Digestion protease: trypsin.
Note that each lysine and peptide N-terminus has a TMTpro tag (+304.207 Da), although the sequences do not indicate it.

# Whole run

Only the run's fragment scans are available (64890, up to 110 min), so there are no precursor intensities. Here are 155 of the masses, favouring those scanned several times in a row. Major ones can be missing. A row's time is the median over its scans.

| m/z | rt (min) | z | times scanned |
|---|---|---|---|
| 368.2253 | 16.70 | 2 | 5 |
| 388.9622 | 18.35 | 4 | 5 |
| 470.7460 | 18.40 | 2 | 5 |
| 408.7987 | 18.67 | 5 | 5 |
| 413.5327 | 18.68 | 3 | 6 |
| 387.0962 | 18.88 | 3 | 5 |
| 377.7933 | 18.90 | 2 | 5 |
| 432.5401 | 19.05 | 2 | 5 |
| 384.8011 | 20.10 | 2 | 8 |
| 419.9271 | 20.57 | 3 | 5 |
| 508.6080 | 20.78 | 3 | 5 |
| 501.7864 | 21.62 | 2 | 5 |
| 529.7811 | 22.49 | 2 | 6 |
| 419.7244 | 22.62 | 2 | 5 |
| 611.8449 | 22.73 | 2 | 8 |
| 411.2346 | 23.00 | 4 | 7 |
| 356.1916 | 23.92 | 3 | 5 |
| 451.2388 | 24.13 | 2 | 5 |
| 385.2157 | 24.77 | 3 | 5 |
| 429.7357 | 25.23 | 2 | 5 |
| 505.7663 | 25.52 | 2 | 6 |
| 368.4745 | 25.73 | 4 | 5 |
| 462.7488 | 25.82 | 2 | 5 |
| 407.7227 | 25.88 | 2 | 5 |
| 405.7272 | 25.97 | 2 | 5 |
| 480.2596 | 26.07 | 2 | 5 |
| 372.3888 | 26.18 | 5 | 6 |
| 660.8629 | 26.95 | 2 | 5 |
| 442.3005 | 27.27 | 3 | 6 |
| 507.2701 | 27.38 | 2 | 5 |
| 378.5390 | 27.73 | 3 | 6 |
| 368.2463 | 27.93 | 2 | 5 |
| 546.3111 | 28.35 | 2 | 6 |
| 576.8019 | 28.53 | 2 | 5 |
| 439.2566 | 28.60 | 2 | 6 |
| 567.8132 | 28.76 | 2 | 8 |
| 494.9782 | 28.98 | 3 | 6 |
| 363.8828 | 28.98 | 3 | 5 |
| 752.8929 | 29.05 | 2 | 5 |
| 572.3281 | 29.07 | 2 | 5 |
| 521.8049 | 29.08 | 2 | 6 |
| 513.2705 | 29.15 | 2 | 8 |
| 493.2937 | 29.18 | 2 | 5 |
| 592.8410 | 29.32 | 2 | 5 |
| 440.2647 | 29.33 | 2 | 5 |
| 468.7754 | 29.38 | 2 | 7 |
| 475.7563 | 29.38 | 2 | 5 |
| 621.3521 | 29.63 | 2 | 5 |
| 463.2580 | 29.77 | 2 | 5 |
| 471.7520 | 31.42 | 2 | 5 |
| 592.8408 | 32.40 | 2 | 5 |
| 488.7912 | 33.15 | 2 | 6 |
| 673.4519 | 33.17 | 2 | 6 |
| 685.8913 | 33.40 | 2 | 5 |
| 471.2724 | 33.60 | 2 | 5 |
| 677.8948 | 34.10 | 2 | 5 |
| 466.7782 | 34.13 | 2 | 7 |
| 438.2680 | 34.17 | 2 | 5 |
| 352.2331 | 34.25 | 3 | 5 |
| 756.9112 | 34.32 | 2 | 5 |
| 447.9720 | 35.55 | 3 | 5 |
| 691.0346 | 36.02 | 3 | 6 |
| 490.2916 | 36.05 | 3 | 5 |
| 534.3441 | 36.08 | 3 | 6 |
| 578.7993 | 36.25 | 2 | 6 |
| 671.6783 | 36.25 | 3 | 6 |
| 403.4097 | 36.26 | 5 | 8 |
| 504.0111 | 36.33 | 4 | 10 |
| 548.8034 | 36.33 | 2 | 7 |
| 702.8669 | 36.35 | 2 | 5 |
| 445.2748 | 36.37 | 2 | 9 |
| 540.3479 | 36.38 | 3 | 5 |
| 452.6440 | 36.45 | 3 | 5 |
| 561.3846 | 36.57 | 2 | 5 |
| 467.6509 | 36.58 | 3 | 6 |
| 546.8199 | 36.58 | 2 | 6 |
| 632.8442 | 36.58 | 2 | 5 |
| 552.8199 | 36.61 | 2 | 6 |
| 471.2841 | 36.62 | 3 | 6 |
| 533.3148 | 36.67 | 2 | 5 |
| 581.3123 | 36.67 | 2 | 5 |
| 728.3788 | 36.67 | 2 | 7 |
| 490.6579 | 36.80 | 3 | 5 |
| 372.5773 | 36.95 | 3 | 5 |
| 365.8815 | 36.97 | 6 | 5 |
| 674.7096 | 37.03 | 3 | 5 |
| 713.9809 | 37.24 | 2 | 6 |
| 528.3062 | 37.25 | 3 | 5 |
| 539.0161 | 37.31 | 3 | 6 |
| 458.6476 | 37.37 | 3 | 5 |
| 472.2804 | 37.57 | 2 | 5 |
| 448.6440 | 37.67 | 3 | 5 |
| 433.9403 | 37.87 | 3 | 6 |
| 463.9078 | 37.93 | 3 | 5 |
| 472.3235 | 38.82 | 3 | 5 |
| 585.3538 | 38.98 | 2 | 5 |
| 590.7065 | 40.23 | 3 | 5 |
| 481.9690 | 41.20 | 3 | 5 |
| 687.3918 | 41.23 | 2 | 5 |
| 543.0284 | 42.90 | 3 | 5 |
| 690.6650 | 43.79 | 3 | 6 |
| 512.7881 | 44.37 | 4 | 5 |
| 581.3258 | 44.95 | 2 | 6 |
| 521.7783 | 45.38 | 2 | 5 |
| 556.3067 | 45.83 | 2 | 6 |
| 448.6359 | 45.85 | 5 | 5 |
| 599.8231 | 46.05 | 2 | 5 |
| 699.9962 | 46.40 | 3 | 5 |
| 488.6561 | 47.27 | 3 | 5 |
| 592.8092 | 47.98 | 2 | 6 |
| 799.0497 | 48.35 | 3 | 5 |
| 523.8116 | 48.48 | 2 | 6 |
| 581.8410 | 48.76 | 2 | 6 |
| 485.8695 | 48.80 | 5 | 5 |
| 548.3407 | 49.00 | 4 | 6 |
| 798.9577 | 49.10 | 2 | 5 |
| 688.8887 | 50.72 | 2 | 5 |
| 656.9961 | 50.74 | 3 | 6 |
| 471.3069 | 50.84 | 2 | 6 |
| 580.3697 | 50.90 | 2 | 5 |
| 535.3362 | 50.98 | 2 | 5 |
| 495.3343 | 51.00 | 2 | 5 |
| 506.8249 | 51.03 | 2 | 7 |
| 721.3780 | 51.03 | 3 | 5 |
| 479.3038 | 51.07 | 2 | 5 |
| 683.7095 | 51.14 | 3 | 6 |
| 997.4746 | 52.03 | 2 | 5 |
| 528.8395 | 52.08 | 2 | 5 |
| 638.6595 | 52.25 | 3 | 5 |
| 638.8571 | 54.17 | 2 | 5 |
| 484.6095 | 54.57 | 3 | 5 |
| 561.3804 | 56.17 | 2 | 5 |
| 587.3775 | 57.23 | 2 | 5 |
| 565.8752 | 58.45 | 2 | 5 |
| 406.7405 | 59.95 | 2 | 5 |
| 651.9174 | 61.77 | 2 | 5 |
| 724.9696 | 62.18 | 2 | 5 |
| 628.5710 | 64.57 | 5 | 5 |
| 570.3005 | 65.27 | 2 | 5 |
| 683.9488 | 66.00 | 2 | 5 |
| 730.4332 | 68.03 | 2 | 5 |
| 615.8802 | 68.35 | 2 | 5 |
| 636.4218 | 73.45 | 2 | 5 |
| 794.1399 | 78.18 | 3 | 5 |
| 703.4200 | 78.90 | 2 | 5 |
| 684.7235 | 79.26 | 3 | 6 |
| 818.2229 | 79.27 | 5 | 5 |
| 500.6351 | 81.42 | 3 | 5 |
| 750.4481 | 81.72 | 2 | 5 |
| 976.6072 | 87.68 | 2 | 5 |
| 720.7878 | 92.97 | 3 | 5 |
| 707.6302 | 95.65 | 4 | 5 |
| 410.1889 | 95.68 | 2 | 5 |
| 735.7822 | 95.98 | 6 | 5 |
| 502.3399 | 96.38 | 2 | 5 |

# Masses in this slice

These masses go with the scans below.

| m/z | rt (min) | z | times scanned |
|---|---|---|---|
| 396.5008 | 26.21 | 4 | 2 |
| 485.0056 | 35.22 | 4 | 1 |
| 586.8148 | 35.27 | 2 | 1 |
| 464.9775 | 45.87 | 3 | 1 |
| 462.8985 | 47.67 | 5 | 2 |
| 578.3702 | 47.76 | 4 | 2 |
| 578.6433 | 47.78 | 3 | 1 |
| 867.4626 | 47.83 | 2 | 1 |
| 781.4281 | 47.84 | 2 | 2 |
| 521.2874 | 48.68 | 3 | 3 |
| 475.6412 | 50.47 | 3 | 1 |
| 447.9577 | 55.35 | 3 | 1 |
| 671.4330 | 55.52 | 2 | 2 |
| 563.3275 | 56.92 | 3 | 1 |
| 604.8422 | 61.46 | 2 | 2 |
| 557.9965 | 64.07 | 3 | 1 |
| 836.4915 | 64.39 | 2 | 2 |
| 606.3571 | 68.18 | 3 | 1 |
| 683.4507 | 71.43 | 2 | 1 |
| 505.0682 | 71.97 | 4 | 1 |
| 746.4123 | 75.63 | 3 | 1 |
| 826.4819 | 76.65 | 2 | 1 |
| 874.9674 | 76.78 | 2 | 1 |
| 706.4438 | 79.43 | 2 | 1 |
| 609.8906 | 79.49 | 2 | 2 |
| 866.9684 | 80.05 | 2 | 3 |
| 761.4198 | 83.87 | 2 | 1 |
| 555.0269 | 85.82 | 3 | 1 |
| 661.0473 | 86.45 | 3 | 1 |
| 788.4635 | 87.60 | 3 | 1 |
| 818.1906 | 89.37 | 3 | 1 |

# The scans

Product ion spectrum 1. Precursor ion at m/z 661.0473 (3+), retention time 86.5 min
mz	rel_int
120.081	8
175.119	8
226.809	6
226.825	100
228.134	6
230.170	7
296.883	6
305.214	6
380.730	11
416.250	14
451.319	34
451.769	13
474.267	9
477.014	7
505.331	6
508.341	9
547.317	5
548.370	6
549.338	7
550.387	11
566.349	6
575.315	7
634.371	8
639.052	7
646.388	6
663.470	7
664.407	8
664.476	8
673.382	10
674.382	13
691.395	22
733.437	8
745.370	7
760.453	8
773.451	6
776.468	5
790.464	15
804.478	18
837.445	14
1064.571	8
Fragment annotation: 175.119 (y1), 305.214 (tag ion), 474.267 (y4), 575.315 (y5), 673.382 (b4-18), 674.382 (y6), 691.395 (b4), 804.478 (b5), 837.445 (y7), 1064.571 (y9)
Peptide call: ELGSIINLYVTPTTR (prob. 99%)
Further peaks fit a co-eluting peptide: TVEVGPLANMLVK, 3+, precursor 660.40. Ions: 451.319 (y1), 505.331 (b2), 550.387 (y2), 634.371 (b3), 663.470 (y3), 733.437 (b4), 790.464 (b5)

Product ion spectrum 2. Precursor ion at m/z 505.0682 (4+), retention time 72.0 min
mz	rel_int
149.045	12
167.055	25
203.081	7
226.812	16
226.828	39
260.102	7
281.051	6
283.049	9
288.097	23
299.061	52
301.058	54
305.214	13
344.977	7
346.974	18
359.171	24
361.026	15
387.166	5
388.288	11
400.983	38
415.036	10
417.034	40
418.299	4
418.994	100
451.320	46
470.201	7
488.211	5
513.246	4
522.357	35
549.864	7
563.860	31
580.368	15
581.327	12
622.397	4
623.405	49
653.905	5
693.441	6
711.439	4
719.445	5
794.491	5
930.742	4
Fragment annotation: 305.214 (tag ion), 451.320 (y1), 563.860 (b4^2+), 580.368 (y2), 581.327 (b2), 653.905 (b6-18^2+), 693.441 (y3), 719.445 (b7^2+), 794.491 (y4)
Peptide call: FELKPTLEK (prob. 99%)

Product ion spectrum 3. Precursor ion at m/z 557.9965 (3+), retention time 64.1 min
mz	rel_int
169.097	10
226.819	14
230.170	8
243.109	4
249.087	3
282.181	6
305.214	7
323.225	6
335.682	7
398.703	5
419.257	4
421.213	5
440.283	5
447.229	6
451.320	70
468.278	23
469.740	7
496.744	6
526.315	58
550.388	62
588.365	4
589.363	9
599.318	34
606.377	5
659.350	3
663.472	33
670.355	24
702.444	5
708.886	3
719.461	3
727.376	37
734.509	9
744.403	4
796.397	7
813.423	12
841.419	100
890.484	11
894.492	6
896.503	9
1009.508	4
Fragment annotation: 169.097 (internal PA), 243.109 (internal AGN), 282.181 (internal PAL), 305.214 (tag ion), 440.283 (a1), 451.320 (y1), 468.278 (b1), 550.388 (y2), 599.318 (b2), 663.472 (y3), 670.355 (b3), 727.376 (b4), 734.509 (y4), 813.423 (a5), 841.419 (b5), 1009.508 (b7)
Peptide call: YMAGNPALVK (prob. 99%)

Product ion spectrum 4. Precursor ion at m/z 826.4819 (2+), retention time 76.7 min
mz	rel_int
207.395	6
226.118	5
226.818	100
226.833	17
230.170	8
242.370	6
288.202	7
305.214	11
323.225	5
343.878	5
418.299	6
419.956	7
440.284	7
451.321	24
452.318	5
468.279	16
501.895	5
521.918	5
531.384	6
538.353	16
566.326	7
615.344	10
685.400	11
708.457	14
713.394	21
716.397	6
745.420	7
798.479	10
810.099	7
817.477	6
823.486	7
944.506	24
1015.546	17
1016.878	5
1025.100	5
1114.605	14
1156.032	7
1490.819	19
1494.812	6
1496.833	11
Fragment annotation: 305.214 (tag ion), 440.284 (a1), 451.321 (y1), 468.279 (b1), 538.353 (y2), 615.344 (b2), 708.457 (y4), 716.397 (b3), 817.477 (parent-18^2+), 823.486 (y5), 944.506 (b5), 1015.546 (b6), 1114.605 (b7)
Peptide call: YFTLN(+0.98)AVSK (prob. 99%)

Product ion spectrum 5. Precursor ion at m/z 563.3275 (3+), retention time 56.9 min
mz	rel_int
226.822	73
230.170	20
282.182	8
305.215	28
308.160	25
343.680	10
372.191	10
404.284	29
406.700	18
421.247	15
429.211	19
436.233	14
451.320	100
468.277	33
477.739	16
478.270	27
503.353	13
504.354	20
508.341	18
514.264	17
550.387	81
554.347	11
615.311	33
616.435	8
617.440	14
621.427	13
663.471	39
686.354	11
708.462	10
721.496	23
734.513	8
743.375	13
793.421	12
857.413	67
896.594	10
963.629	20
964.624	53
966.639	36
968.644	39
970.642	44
Compared with scan 3, the neutral mass is about 15.99 Da heavier. Recurring here: that scan's b1, y1, y2, y3 and y4. Moved by the same mass: scan 3's b2 to 615.311, b3 to 686.354, b4 to 743.375, b5 to 857.413.
Fragment annotation: 282.182 (internal PAL), 305.215 (tag ion), 451.320 (y1), 468.277 (b1), 550.387 (y2), 615.311 (b2), 663.471 (y3), 686.354 (b3), 734.513 (y4), 743.375 (b4), 793.421 (b5-64), 857.413 (b5)
Peptide call: YM(+15.99)AGNPALVK (prob. 99%)

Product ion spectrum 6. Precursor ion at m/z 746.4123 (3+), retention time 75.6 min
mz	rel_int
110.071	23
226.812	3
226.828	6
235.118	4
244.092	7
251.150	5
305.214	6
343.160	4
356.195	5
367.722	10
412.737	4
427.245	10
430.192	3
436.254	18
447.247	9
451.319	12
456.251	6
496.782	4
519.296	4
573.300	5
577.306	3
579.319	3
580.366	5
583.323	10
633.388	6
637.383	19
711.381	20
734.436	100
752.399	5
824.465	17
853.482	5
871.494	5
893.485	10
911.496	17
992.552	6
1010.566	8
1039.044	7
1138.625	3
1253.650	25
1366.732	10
Fragment annotation: 110.071 (immonium H), 235.118 (internal HP), 244.092 (internal QD), 251.150 (internal IH), 305.214 (tag ion), 343.160 (internal VQD), 367.722 (y4^2+), 427.245 (y5-18^2+), 430.192 (internal SVQD), 436.254 (b1), 451.319 (y1), 580.366 (y2), 583.323 (b2), 637.383 (y3), 711.381 (b3), 734.436 (y4), 752.399 (b10^2+), 824.465 (b4), 853.482 (y5-18), 871.494 (y5), 893.485 (b5-18), 911.496 (b5), 992.552 (b6-18), 1010.566 (b6), 1138.625 (b7), 1253.650 (b8), 1366.732 (b9)
Peptide call: MFQLSVQDIHPGEK (prob. 99%)

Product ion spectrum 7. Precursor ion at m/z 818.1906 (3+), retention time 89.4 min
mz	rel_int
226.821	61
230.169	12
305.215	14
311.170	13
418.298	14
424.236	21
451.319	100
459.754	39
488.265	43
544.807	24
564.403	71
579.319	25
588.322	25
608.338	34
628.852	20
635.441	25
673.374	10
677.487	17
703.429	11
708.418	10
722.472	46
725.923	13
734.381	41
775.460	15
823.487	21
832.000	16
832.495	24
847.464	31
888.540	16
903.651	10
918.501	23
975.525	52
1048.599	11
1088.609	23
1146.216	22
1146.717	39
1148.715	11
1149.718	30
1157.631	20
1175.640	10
Fragment annotation: 305.215 (tag ion), 418.298 (b1), 451.319 (y1), 564.403 (y2), 677.487 (y3), 703.429 (b4), 725.923 (b8^2+), 775.460 (b9^2+), 823.487 (b10-17^2+), 832.000 (b10^2+), 832.495 (b10^2+ 13C), 888.540 (b11^2+), 903.651 (y5)
Peptide call: LGLDEGKEVLILLK (prob. 99%)

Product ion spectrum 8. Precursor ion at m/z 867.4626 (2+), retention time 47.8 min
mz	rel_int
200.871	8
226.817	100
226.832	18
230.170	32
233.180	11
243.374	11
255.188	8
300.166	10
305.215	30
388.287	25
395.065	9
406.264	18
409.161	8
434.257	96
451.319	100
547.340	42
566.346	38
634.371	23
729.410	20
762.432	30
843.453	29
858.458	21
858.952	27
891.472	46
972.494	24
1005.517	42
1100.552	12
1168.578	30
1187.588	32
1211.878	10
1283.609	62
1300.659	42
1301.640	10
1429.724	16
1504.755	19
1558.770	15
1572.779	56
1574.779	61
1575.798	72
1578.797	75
Fragment annotation: 305.215 (tag ion), 406.264 (a1), 434.257 (b1), 451.319 (y1), 547.340 (b2), 566.346 (y2), 634.371 (b3), 729.410 (y3), 762.432 (b4), 843.453 (y4), 858.458 (parent-18^2+), 858.952 (parent-17^2+), 891.472 (b5), 972.494 (y5), 1005.517 (b6), 1100.552 (y6), 1168.578 (b7), 1187.588 (y7), 1283.609 (b8), 1300.659 (y8)
Peptide call: ELSQENYDK (prob. 99%)

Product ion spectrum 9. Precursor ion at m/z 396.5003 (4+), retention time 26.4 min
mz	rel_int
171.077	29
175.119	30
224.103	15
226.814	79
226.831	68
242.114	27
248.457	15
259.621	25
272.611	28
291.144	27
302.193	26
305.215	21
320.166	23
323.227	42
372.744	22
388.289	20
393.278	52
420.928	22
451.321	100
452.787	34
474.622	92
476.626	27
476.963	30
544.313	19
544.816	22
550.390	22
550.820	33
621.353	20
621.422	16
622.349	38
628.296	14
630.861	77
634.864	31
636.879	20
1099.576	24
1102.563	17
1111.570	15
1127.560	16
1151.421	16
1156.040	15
Fragment annotation: none made
Peptide call: unassigned

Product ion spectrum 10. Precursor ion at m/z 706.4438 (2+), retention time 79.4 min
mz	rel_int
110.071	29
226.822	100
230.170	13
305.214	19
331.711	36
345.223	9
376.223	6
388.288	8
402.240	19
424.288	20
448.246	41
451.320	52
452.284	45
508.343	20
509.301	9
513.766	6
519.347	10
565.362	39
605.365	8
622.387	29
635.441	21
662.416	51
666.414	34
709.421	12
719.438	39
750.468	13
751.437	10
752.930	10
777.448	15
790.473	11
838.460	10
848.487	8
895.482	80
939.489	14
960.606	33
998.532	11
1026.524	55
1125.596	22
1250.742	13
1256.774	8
Fragment annotation: 305.214 (tag ion), 424.288 (a1), 451.320 (y1), 452.284 (b1), 635.441 (y3), 662.416 (b3), 750.468 (y4), 777.448 (b4), 848.487 (b5), 960.606 (y6)
Peptide call: FPIDAIK (prob. 95%)
Further peaks fit a co-eluting peptide: FGISEGMVMAAGPGGK, 3+, precursor 706.38. Ions: 508.343 (y2), 509.301 (b2), 565.362 (y3), 622.387 (b3), 709.421 (b4), 719.438 (y5), 790.473 (y6), 838.460 (b5), 895.482 (b6), 1026.524 (b7), 1125.596 (b8)

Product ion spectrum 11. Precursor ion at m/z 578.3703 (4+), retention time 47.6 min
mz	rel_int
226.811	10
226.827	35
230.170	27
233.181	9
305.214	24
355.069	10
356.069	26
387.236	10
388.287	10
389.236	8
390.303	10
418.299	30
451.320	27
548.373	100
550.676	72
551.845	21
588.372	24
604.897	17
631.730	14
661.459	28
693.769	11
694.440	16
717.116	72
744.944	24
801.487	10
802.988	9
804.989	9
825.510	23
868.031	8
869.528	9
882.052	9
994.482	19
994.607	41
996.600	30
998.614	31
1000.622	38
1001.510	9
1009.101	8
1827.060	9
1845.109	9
Fragment annotation: 305.214 (tag ion), 390.303 (a1), 418.299 (b1), 451.320 (y1), 548.373 (y2), 550.676 (b6^3+), 551.845 (b4^2+), 588.372 (b7^3+), 604.897 (y5^2+), 631.730 (y8^3+), 661.459 (y3), 825.510 (b6^2+), 882.052 (b7^2+)
Peptide call: IHKDKDIPK (prob. 99%)

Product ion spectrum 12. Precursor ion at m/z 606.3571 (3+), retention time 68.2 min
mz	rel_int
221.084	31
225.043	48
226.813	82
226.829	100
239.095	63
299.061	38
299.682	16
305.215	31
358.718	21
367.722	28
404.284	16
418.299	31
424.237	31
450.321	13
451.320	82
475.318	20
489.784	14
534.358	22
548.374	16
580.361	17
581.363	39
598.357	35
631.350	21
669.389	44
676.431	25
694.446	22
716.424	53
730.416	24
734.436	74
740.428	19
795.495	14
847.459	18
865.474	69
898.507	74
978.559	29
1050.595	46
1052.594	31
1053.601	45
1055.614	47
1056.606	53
Fragment annotation: 299.682 (y2^2+), 305.215 (tag ion), 451.320 (y1), 475.318 (b2), 534.358 (y2-64), 548.374 (a3), 598.357 (y2), 669.389 (y3), 676.431 (y4-64), 716.424 (b5-18), 734.436 (b5), 740.428 (y4), 847.459 (b6-18), 865.474 (b6), 978.559 (b7)
Peptide call: AVTGTMLVAAM(+15.99)K (prob. 99%)

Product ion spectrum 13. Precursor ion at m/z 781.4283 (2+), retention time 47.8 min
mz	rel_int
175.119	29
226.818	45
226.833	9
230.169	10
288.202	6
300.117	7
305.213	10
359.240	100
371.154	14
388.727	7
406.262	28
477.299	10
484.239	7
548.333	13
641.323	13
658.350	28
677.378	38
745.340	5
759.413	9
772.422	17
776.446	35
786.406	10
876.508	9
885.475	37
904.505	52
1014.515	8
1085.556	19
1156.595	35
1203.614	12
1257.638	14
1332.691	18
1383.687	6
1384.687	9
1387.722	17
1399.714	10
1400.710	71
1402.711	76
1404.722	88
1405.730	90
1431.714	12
Fragment annotation: 175.119 (y1), 288.202 (y2), 300.117 (internal PSD), 305.213 (tag ion), 359.240 (y3), 371.154 (internal PSDA), 406.262 (b1), 477.299 (b2), 484.239 (internal PSDAL), 548.333 (b3), 641.323 (y6-17), 658.350 (y6), 677.378 (b4), 772.422 (parent-18^2+), 776.446 (b5), 786.406 (y7), 876.508 (a6), 885.475 (y8), 904.505 (b6), 1014.515 (y9), 1085.556 (y10), 1156.595 (y11), 1203.614 (b9), 1257.638 (b10-17), 1387.722 (b11)
Peptide call: TAAEVQPSDALR (prob. 99%)

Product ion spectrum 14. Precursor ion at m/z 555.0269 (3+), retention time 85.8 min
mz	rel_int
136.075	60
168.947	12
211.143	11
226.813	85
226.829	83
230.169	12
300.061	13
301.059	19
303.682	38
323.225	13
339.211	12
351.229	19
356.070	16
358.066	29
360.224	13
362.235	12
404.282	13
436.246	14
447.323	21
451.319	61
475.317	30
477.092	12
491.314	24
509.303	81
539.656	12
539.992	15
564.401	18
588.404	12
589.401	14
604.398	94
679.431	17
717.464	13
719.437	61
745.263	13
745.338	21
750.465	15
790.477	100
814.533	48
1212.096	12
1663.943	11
Fragment annotation: 451.319 (y1), 491.314 (b2), 564.401 (y2), 604.398 (b3), 679.431 (y3), 750.465 (y4), 814.533 (b5)
Peptide call: SVLPIVADIK (prob. 98%)

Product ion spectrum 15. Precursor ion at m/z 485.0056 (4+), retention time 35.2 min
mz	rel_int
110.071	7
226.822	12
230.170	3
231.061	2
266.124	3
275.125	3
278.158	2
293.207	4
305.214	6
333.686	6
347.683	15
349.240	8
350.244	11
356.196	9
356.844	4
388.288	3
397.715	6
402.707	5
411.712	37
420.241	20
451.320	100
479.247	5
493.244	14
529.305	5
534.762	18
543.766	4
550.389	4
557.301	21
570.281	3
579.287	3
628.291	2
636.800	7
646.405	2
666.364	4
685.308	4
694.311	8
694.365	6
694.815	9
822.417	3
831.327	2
Fragment annotation: 110.071 (immonium H), 231.061 (internal DD), 266.124 (internal HQ), 275.125 (internal HH), 305.214 (tag ion), 347.683 (b3^2+), 402.707 (b4-18^2+), 411.712 (b4^2+), 420.241 (b1), 451.320 (y1), 493.244 (b5^2+), 529.305 (a2), 534.762 (b6-18^2+), 543.766 (b6^2+), 550.389 (y2), 557.301 (b2), 570.281 (b7-18^2+), 579.287 (b7^2+), 628.291 (b8-17^2+), 636.800 (b8^2+), 666.364 (a3), 685.308 (b9-18^2+), 694.311 (b9^2+), 694.365 (b3), 694.815 (b9^2+ 13C), 822.417 (b4)
Peptide call: DHHQYTADDVK (prob. 99%)

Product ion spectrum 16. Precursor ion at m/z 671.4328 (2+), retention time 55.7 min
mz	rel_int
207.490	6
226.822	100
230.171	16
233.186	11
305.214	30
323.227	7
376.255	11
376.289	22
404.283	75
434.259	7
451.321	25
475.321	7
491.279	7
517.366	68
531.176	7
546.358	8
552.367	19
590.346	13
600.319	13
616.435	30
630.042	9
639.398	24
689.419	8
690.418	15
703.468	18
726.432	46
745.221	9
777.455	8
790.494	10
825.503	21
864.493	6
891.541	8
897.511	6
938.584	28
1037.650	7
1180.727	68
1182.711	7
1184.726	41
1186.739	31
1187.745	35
Fragment annotation: 305.214 (tag ion), 376.289 (a1), 404.283 (b1), 451.321 (y1), 517.366 (b2), 552.367 (y2), 616.435 (b3), 639.398 (y3), 703.468 (b4), 726.432 (y4), 790.494 (b5), 825.503 (y5), 891.541 (b6), 938.584 (y6)
Peptide call: VLVSSTK (prob. 99%)

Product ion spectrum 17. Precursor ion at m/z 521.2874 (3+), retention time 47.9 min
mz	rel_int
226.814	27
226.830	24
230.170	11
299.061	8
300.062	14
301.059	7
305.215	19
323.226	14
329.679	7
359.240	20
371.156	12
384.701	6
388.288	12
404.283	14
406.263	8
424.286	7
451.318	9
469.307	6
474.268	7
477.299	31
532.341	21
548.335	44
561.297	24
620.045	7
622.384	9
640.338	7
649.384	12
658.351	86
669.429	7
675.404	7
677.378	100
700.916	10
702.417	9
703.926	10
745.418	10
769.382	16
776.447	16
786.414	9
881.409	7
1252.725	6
The same neutral mass as scan 13, at another charge and at about the same time. Recurring here: that scan's b1, b2, b3, b4, b5, y3, y6 and y7.
Fragment annotation: 305.215 (tag ion), 329.679 (y6^2+), 359.240 (y3), 371.156 (internal PSDA), 384.701 (y7-18^2+), 406.263 (b1), 474.268 (y4), 477.299 (b2), 548.335 (b3), 561.297 (y5), 640.338 (y6-18), 649.384 (a4), 658.351 (y6), 677.378 (b4), 769.382 (y7-17), 776.447 (b5), 786.414 (y7)
Peptide call: TAAEVQPSDALR (prob. 99%)

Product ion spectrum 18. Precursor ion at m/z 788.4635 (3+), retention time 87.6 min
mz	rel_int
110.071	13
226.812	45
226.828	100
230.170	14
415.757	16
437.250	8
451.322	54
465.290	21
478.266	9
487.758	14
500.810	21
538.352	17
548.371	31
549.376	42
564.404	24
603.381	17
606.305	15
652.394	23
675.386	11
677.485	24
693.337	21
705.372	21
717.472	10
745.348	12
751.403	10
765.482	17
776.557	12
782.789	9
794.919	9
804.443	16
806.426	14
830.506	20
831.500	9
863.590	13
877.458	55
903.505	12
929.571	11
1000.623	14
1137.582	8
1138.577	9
Fragment annotation: 110.071 (immonium H), 437.250 (internal LHSV), 451.322 (y1), 564.404 (y2), 677.485 (y3), 693.337 (b4), 776.557 (y4), 782.789 (parent-17^3+), 806.426 (b5), 863.590 (y5), 877.458 (b6), 1137.582 (b8), 1138.577 (b8 13C)
Peptide call: GESDIAPYLLHSVLLK (prob. 98%)

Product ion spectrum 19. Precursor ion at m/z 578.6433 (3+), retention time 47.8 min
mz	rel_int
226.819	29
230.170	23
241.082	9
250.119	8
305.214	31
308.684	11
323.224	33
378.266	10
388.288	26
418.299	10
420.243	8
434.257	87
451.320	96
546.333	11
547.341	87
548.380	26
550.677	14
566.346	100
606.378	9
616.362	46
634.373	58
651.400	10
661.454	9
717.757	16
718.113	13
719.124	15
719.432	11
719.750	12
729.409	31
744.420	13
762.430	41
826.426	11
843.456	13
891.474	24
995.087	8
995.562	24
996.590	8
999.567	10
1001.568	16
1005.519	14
Same neutral mass as scan 8, at another charge and at about the same time. Recurring here: scan 8's b3, b4, b5, b6, y1, y2, y3 and y4.
Fragment annotation: 305.214 (tag ion), 434.257 (b1), 451.320 (y1), 547.341 (b2), 566.346 (y2), 606.378 (a3), 616.362 (b3-18), 634.373 (b3), 729.409 (y3), 744.420 (b4-18), 762.430 (b4), 826.426 (y4-17), 843.456 (y4), 891.474 (b5), 1005.519 (b6)
Peptide call: ELSQENYDK (prob. 99%)

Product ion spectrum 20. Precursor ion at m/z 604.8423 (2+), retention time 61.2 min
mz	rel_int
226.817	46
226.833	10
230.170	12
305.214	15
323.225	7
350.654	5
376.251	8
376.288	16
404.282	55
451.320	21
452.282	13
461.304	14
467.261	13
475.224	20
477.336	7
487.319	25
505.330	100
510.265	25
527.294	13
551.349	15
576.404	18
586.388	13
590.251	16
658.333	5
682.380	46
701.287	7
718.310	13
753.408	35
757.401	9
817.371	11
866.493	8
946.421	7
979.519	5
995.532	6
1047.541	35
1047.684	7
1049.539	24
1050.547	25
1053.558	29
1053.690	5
Fragment annotation: 305.214 (tag ion), 452.282 (b1), 510.265 (y5-17), 527.294 (y5), 551.349 (b2), 658.333 (y6), 757.401 (y7)
Peptide call: FVMPPGTR (prob. 70%)

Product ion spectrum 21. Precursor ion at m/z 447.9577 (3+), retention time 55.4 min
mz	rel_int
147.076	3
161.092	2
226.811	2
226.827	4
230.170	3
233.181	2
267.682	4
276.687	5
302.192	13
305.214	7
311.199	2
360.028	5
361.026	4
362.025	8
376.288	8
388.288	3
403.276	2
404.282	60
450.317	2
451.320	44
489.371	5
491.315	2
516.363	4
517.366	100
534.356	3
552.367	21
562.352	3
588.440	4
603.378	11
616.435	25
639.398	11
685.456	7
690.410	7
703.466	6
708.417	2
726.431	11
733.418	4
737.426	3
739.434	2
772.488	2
The same neutral mass as scan 16, at another charge and at about the same time. The peaks in common include scan 16's b1, b2, b3, b4, y1, y2, y3 and y4.
Fragment annotation: 267.682 (y2-18^2+), 276.687 (y2^2+), 305.214 (tag ion), 311.199 (y3-18^2+), 376.288 (a1), 404.282 (b1), 451.320 (y1), 489.371 (a2), 517.366 (b2), 534.356 (y2-18), 552.367 (y2), 588.440 (a3), 616.435 (b3), 639.398 (y3), 685.456 (b4-18), 703.466 (b4), 708.417 (y4-18), 726.431 (y4), 772.488 (b5-18)
Peptide call: VLVSSTK (prob. 99%)

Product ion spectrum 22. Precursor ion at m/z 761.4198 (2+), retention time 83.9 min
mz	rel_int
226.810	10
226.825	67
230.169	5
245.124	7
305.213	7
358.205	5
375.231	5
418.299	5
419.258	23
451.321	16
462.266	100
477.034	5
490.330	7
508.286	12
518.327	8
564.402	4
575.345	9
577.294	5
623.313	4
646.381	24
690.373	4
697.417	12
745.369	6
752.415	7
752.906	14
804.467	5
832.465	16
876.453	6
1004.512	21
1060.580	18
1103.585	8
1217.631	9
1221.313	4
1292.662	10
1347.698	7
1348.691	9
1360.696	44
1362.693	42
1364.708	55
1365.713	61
Fragment annotation: 245.124 (y2-17), 305.213 (tag ion), 358.205 (y3-17), 375.231 (y3), 419.258 (b1), 462.266 (y4), 490.330 (a2), 518.327 (b2), 575.345 (b3), 577.294 (y5), 646.381 (b4), 690.373 (y6), 752.415 (parent-18^2+), 752.906 (parent-17^2+), 804.467 (a5), 832.465 (b5), 876.453 (y7), 1004.512 (y9), 1060.580 (b7), 1103.585 (y10), 1347.698 (b10), 1348.691 (b10 13C)
Peptide call: NVGAWLDSLSR (prob. 99%)

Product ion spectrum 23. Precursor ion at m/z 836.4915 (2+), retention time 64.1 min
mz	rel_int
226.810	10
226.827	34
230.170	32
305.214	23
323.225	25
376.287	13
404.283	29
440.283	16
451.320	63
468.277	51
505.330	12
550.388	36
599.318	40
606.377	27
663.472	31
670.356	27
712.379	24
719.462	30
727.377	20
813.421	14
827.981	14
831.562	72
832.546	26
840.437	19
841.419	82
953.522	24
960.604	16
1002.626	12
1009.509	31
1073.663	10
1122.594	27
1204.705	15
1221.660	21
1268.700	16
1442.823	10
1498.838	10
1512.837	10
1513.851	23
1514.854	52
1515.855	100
Same neutral mass as scan 3, at another charge and at about the same time. Recurring here: that scan's b2, b3, b4, b5, b7, y1, y2 and y3.
Fragment annotation: 305.214 (tag ion), 440.283 (a1), 451.320 (y1), 468.277 (b1), 550.388 (y2), 599.318 (b2), 663.472 (y3), 670.356 (b3), 727.377 (b4), 813.421 (a5), 827.981 (parent-17^2+), 831.562 (y5), 841.419 (b5), 1002.626 (y7), 1009.509 (b7), 1073.663 (y8), 1122.594 (b8), 1204.705 (y9), 1221.660 (b9)
Peptide call: YMAGNPALVK (prob. 99%)

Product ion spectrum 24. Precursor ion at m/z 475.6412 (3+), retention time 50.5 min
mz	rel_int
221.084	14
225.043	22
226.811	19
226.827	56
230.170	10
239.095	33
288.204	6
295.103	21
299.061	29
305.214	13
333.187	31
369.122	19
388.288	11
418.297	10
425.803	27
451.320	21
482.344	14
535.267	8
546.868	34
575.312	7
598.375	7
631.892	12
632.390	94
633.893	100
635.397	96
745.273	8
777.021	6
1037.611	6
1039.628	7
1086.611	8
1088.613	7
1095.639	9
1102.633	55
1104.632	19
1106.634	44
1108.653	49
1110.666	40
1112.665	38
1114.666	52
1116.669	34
Fragment annotation: 305.214 (tag ion), 333.187 (y3), 418.297 (b1), 425.803 (b2^2+), 482.344 (b3^2+), 546.868 (b4^2+), 575.312 (y5)
Peptide call: LKLETGR (prob. 45%)

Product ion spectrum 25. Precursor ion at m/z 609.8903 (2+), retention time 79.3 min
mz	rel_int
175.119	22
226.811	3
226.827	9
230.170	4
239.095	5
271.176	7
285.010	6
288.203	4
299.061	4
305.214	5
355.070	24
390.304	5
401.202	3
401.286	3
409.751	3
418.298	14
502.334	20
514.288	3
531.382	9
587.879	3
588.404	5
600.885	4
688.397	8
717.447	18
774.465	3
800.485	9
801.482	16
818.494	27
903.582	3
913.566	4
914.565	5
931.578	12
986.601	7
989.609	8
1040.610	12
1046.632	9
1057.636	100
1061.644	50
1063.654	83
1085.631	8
Fragment annotation: 175.119 (y1), 271.176 (y2-17), 288.203 (y2), 305.214 (tag ion), 390.304 (a1), 401.202 (internal LGET), 401.286 (y3), 418.298 (b1), 502.334 (y4), 531.382 (b2), 588.404 (b3), 600.885 (parent-18^2+), 688.397 (y6), 717.447 (b4), 800.485 (b5-18), 801.482 (y7), 818.494 (b5), 903.582 (a6), 913.566 (b6-18), 914.565 (b6-18 13C), 931.578 (b6)
Peptide call: LLGETLLR (prob. 99%)

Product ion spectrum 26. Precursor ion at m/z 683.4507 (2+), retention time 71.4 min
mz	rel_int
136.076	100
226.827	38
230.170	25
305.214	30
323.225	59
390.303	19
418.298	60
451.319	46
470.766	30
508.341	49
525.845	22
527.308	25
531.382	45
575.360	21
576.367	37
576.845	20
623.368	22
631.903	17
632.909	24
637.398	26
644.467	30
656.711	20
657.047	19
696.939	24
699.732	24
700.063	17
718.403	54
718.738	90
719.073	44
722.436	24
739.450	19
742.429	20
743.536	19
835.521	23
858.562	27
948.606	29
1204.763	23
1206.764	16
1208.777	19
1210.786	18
Fragment annotation: 305.214 (tag ion), 390.303 (a1), 418.298 (b1), 451.319 (y1), 508.341 (y2), 531.382 (b2), 623.368 (y3), 644.467 (b3), 722.436 (y4), 743.536 (b4), 835.521 (y5), 858.562 (b5), 948.606 (y6)
Peptide call: LILVDGK (prob. 85%) or IIIVDGK (prob. 10%)

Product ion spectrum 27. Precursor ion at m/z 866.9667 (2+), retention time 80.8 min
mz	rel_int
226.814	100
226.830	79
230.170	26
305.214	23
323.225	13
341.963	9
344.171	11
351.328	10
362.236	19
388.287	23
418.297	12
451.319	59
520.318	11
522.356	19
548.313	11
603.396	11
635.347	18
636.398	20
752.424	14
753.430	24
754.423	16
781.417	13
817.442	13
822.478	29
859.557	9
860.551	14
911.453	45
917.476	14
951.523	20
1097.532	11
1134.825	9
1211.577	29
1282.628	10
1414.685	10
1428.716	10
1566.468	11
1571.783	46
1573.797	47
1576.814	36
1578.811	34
Fragment annotation: 305.214 (tag ion), 362.236 (b1), 451.319 (y1), 520.318 (a2), 522.356 (y2), 548.313 (b2), 635.347 (b3), 636.398 (y3), 822.478 (y4), 911.453 (b5), 951.523 (y5), 1097.532 (b6), 1211.577 (b7), 1282.628 (b8)
Peptide call: GWSFEWNAK (prob. 99%)

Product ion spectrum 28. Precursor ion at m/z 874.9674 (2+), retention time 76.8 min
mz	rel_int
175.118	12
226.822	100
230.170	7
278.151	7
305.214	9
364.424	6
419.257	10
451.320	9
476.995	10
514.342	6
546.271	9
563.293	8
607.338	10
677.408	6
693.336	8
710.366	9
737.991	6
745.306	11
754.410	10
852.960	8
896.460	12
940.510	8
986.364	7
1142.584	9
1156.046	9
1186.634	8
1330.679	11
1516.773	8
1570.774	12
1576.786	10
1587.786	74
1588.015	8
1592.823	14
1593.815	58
Fragment annotation: 175.118 (y1), 305.214 (tag ion), 419.257 (b1), 546.271 (y5-17), 563.293 (y5), 607.338 (b3), 693.336 (y6-17), 710.366 (y6), 754.410 (b4), 896.460 (y8), 940.510 (b6), 1142.584 (y10), 1186.634 (b8), 1330.679 (y12)
Peptide call: NSTFVSVFPGAYR (prob. 99%)

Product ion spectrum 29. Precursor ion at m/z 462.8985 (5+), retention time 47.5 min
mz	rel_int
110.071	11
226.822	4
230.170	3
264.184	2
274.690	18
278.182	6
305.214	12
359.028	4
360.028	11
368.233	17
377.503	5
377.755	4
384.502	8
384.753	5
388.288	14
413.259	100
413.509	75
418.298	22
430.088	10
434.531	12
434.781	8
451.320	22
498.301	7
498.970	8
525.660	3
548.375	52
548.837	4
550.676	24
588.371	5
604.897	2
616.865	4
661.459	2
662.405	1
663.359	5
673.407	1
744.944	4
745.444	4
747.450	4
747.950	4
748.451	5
The same neutral mass as scan 11, in a different charge state and at about the same time. Recurring here: scan 11's b1, b6^3+, b7^3+, y1, y2, y3 and y5^2+.
Fragment annotation: 110.071 (immonium H), 274.690 (y2^2+), 278.182 (b2^2+), 305.214 (tag ion), 368.233 (b4^3+), 418.298 (b1), 451.320 (y1), 548.375 (y2), 550.676 (b6^3+), 588.371 (b7^3+), 604.897 (y5^2+), 661.459 (y3), 662.405 (y6^2+), 663.359 (internal DKD)
Peptide call: IHKDKDIPK (prob. 99%)

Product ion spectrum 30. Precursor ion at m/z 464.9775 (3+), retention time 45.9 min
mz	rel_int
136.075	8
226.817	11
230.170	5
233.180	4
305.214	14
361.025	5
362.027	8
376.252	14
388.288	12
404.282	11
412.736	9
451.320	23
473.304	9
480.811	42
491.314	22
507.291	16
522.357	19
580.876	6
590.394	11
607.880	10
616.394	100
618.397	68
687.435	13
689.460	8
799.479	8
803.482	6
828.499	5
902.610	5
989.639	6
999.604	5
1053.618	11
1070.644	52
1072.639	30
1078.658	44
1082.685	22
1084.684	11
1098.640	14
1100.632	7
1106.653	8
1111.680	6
Fragment annotation: 305.214 (tag ion), 404.282 (b1), 451.320 (y1), 473.304 (b2-18), 491.314 (b2), 590.394 (y2-17), 687.435 (b4), 689.460 (y3-17), 902.610 (y5), 989.639 (y6)
Peptide call: VSPVVRK (prob. 98%)

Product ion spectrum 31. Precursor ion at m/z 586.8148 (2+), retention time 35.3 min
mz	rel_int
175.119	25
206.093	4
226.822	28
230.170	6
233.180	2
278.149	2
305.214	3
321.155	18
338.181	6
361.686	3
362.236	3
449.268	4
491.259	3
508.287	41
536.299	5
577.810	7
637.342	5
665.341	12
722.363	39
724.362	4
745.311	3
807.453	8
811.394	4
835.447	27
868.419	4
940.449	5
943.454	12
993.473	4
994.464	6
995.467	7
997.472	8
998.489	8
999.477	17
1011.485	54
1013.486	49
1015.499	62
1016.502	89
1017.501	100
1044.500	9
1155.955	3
Fragment annotation: 175.119 (y1), 305.214 (tag ion), 321.155 (y2-17), 338.181 (y2), 362.236 (b1), 449.268 (b2), 491.259 (y4-17), 508.287 (y4), 536.299 (b3), 577.810 (parent-18^2+), 665.341 (b4), 722.363 (b5), 724.362 (y6), 807.453 (a6), 811.394 (y7), 835.447 (b6)
Peptide call: GSSEGIYR (prob. 99%)

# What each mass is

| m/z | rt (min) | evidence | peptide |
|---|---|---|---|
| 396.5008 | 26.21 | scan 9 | unknown |
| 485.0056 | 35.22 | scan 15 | DHHQYTADDVK |
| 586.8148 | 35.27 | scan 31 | GSSEGIYR |
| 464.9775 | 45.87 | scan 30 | VSPVVRK |
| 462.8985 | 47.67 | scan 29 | IHKDKDIPK |
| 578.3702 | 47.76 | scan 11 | IHKDKDIPK |
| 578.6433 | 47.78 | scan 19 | ELSQENYDK |
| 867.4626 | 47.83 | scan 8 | ELSQENYDK |
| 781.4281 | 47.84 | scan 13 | TAAEVQPSDALR |
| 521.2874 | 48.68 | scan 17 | TAAEVQPSDALR |
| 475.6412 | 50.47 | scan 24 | LKLETGR (only a guess) |
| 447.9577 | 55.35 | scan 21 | VLVSSTK |
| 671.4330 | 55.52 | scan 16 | VLVSSTK |
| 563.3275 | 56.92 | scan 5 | YM(+15.99)AGNPALVK |
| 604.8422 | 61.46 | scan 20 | FVMPPGTR (uncertain) |
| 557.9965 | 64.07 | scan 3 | YMAGNPALVK |
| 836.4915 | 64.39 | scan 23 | YMAGNPALVK |
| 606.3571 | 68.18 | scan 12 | AVTGTMLVAAM(+15.99)K |
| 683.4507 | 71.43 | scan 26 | LILVDGK |
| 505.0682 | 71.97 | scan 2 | FELKPTLEK |
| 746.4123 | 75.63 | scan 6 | MFQLSVQDIHPGEK |
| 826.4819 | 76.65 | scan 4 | YFTLN(+0.98)AVSK |
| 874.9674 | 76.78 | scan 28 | NSTFVSVFPGAYR |
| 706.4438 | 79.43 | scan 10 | FPIDAIK |
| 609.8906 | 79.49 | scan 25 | LLGETLLR |
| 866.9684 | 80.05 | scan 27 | GWSFEWNAK |
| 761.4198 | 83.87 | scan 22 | NVGAWLDSLSR |
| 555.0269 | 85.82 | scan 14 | SVLPIVADIK |
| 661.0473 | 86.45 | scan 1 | ELGSIINLYVTPTTR |
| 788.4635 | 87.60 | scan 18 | GESDIAPYLLHSVLLK |
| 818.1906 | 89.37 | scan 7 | LGLDEGKEVLILLK |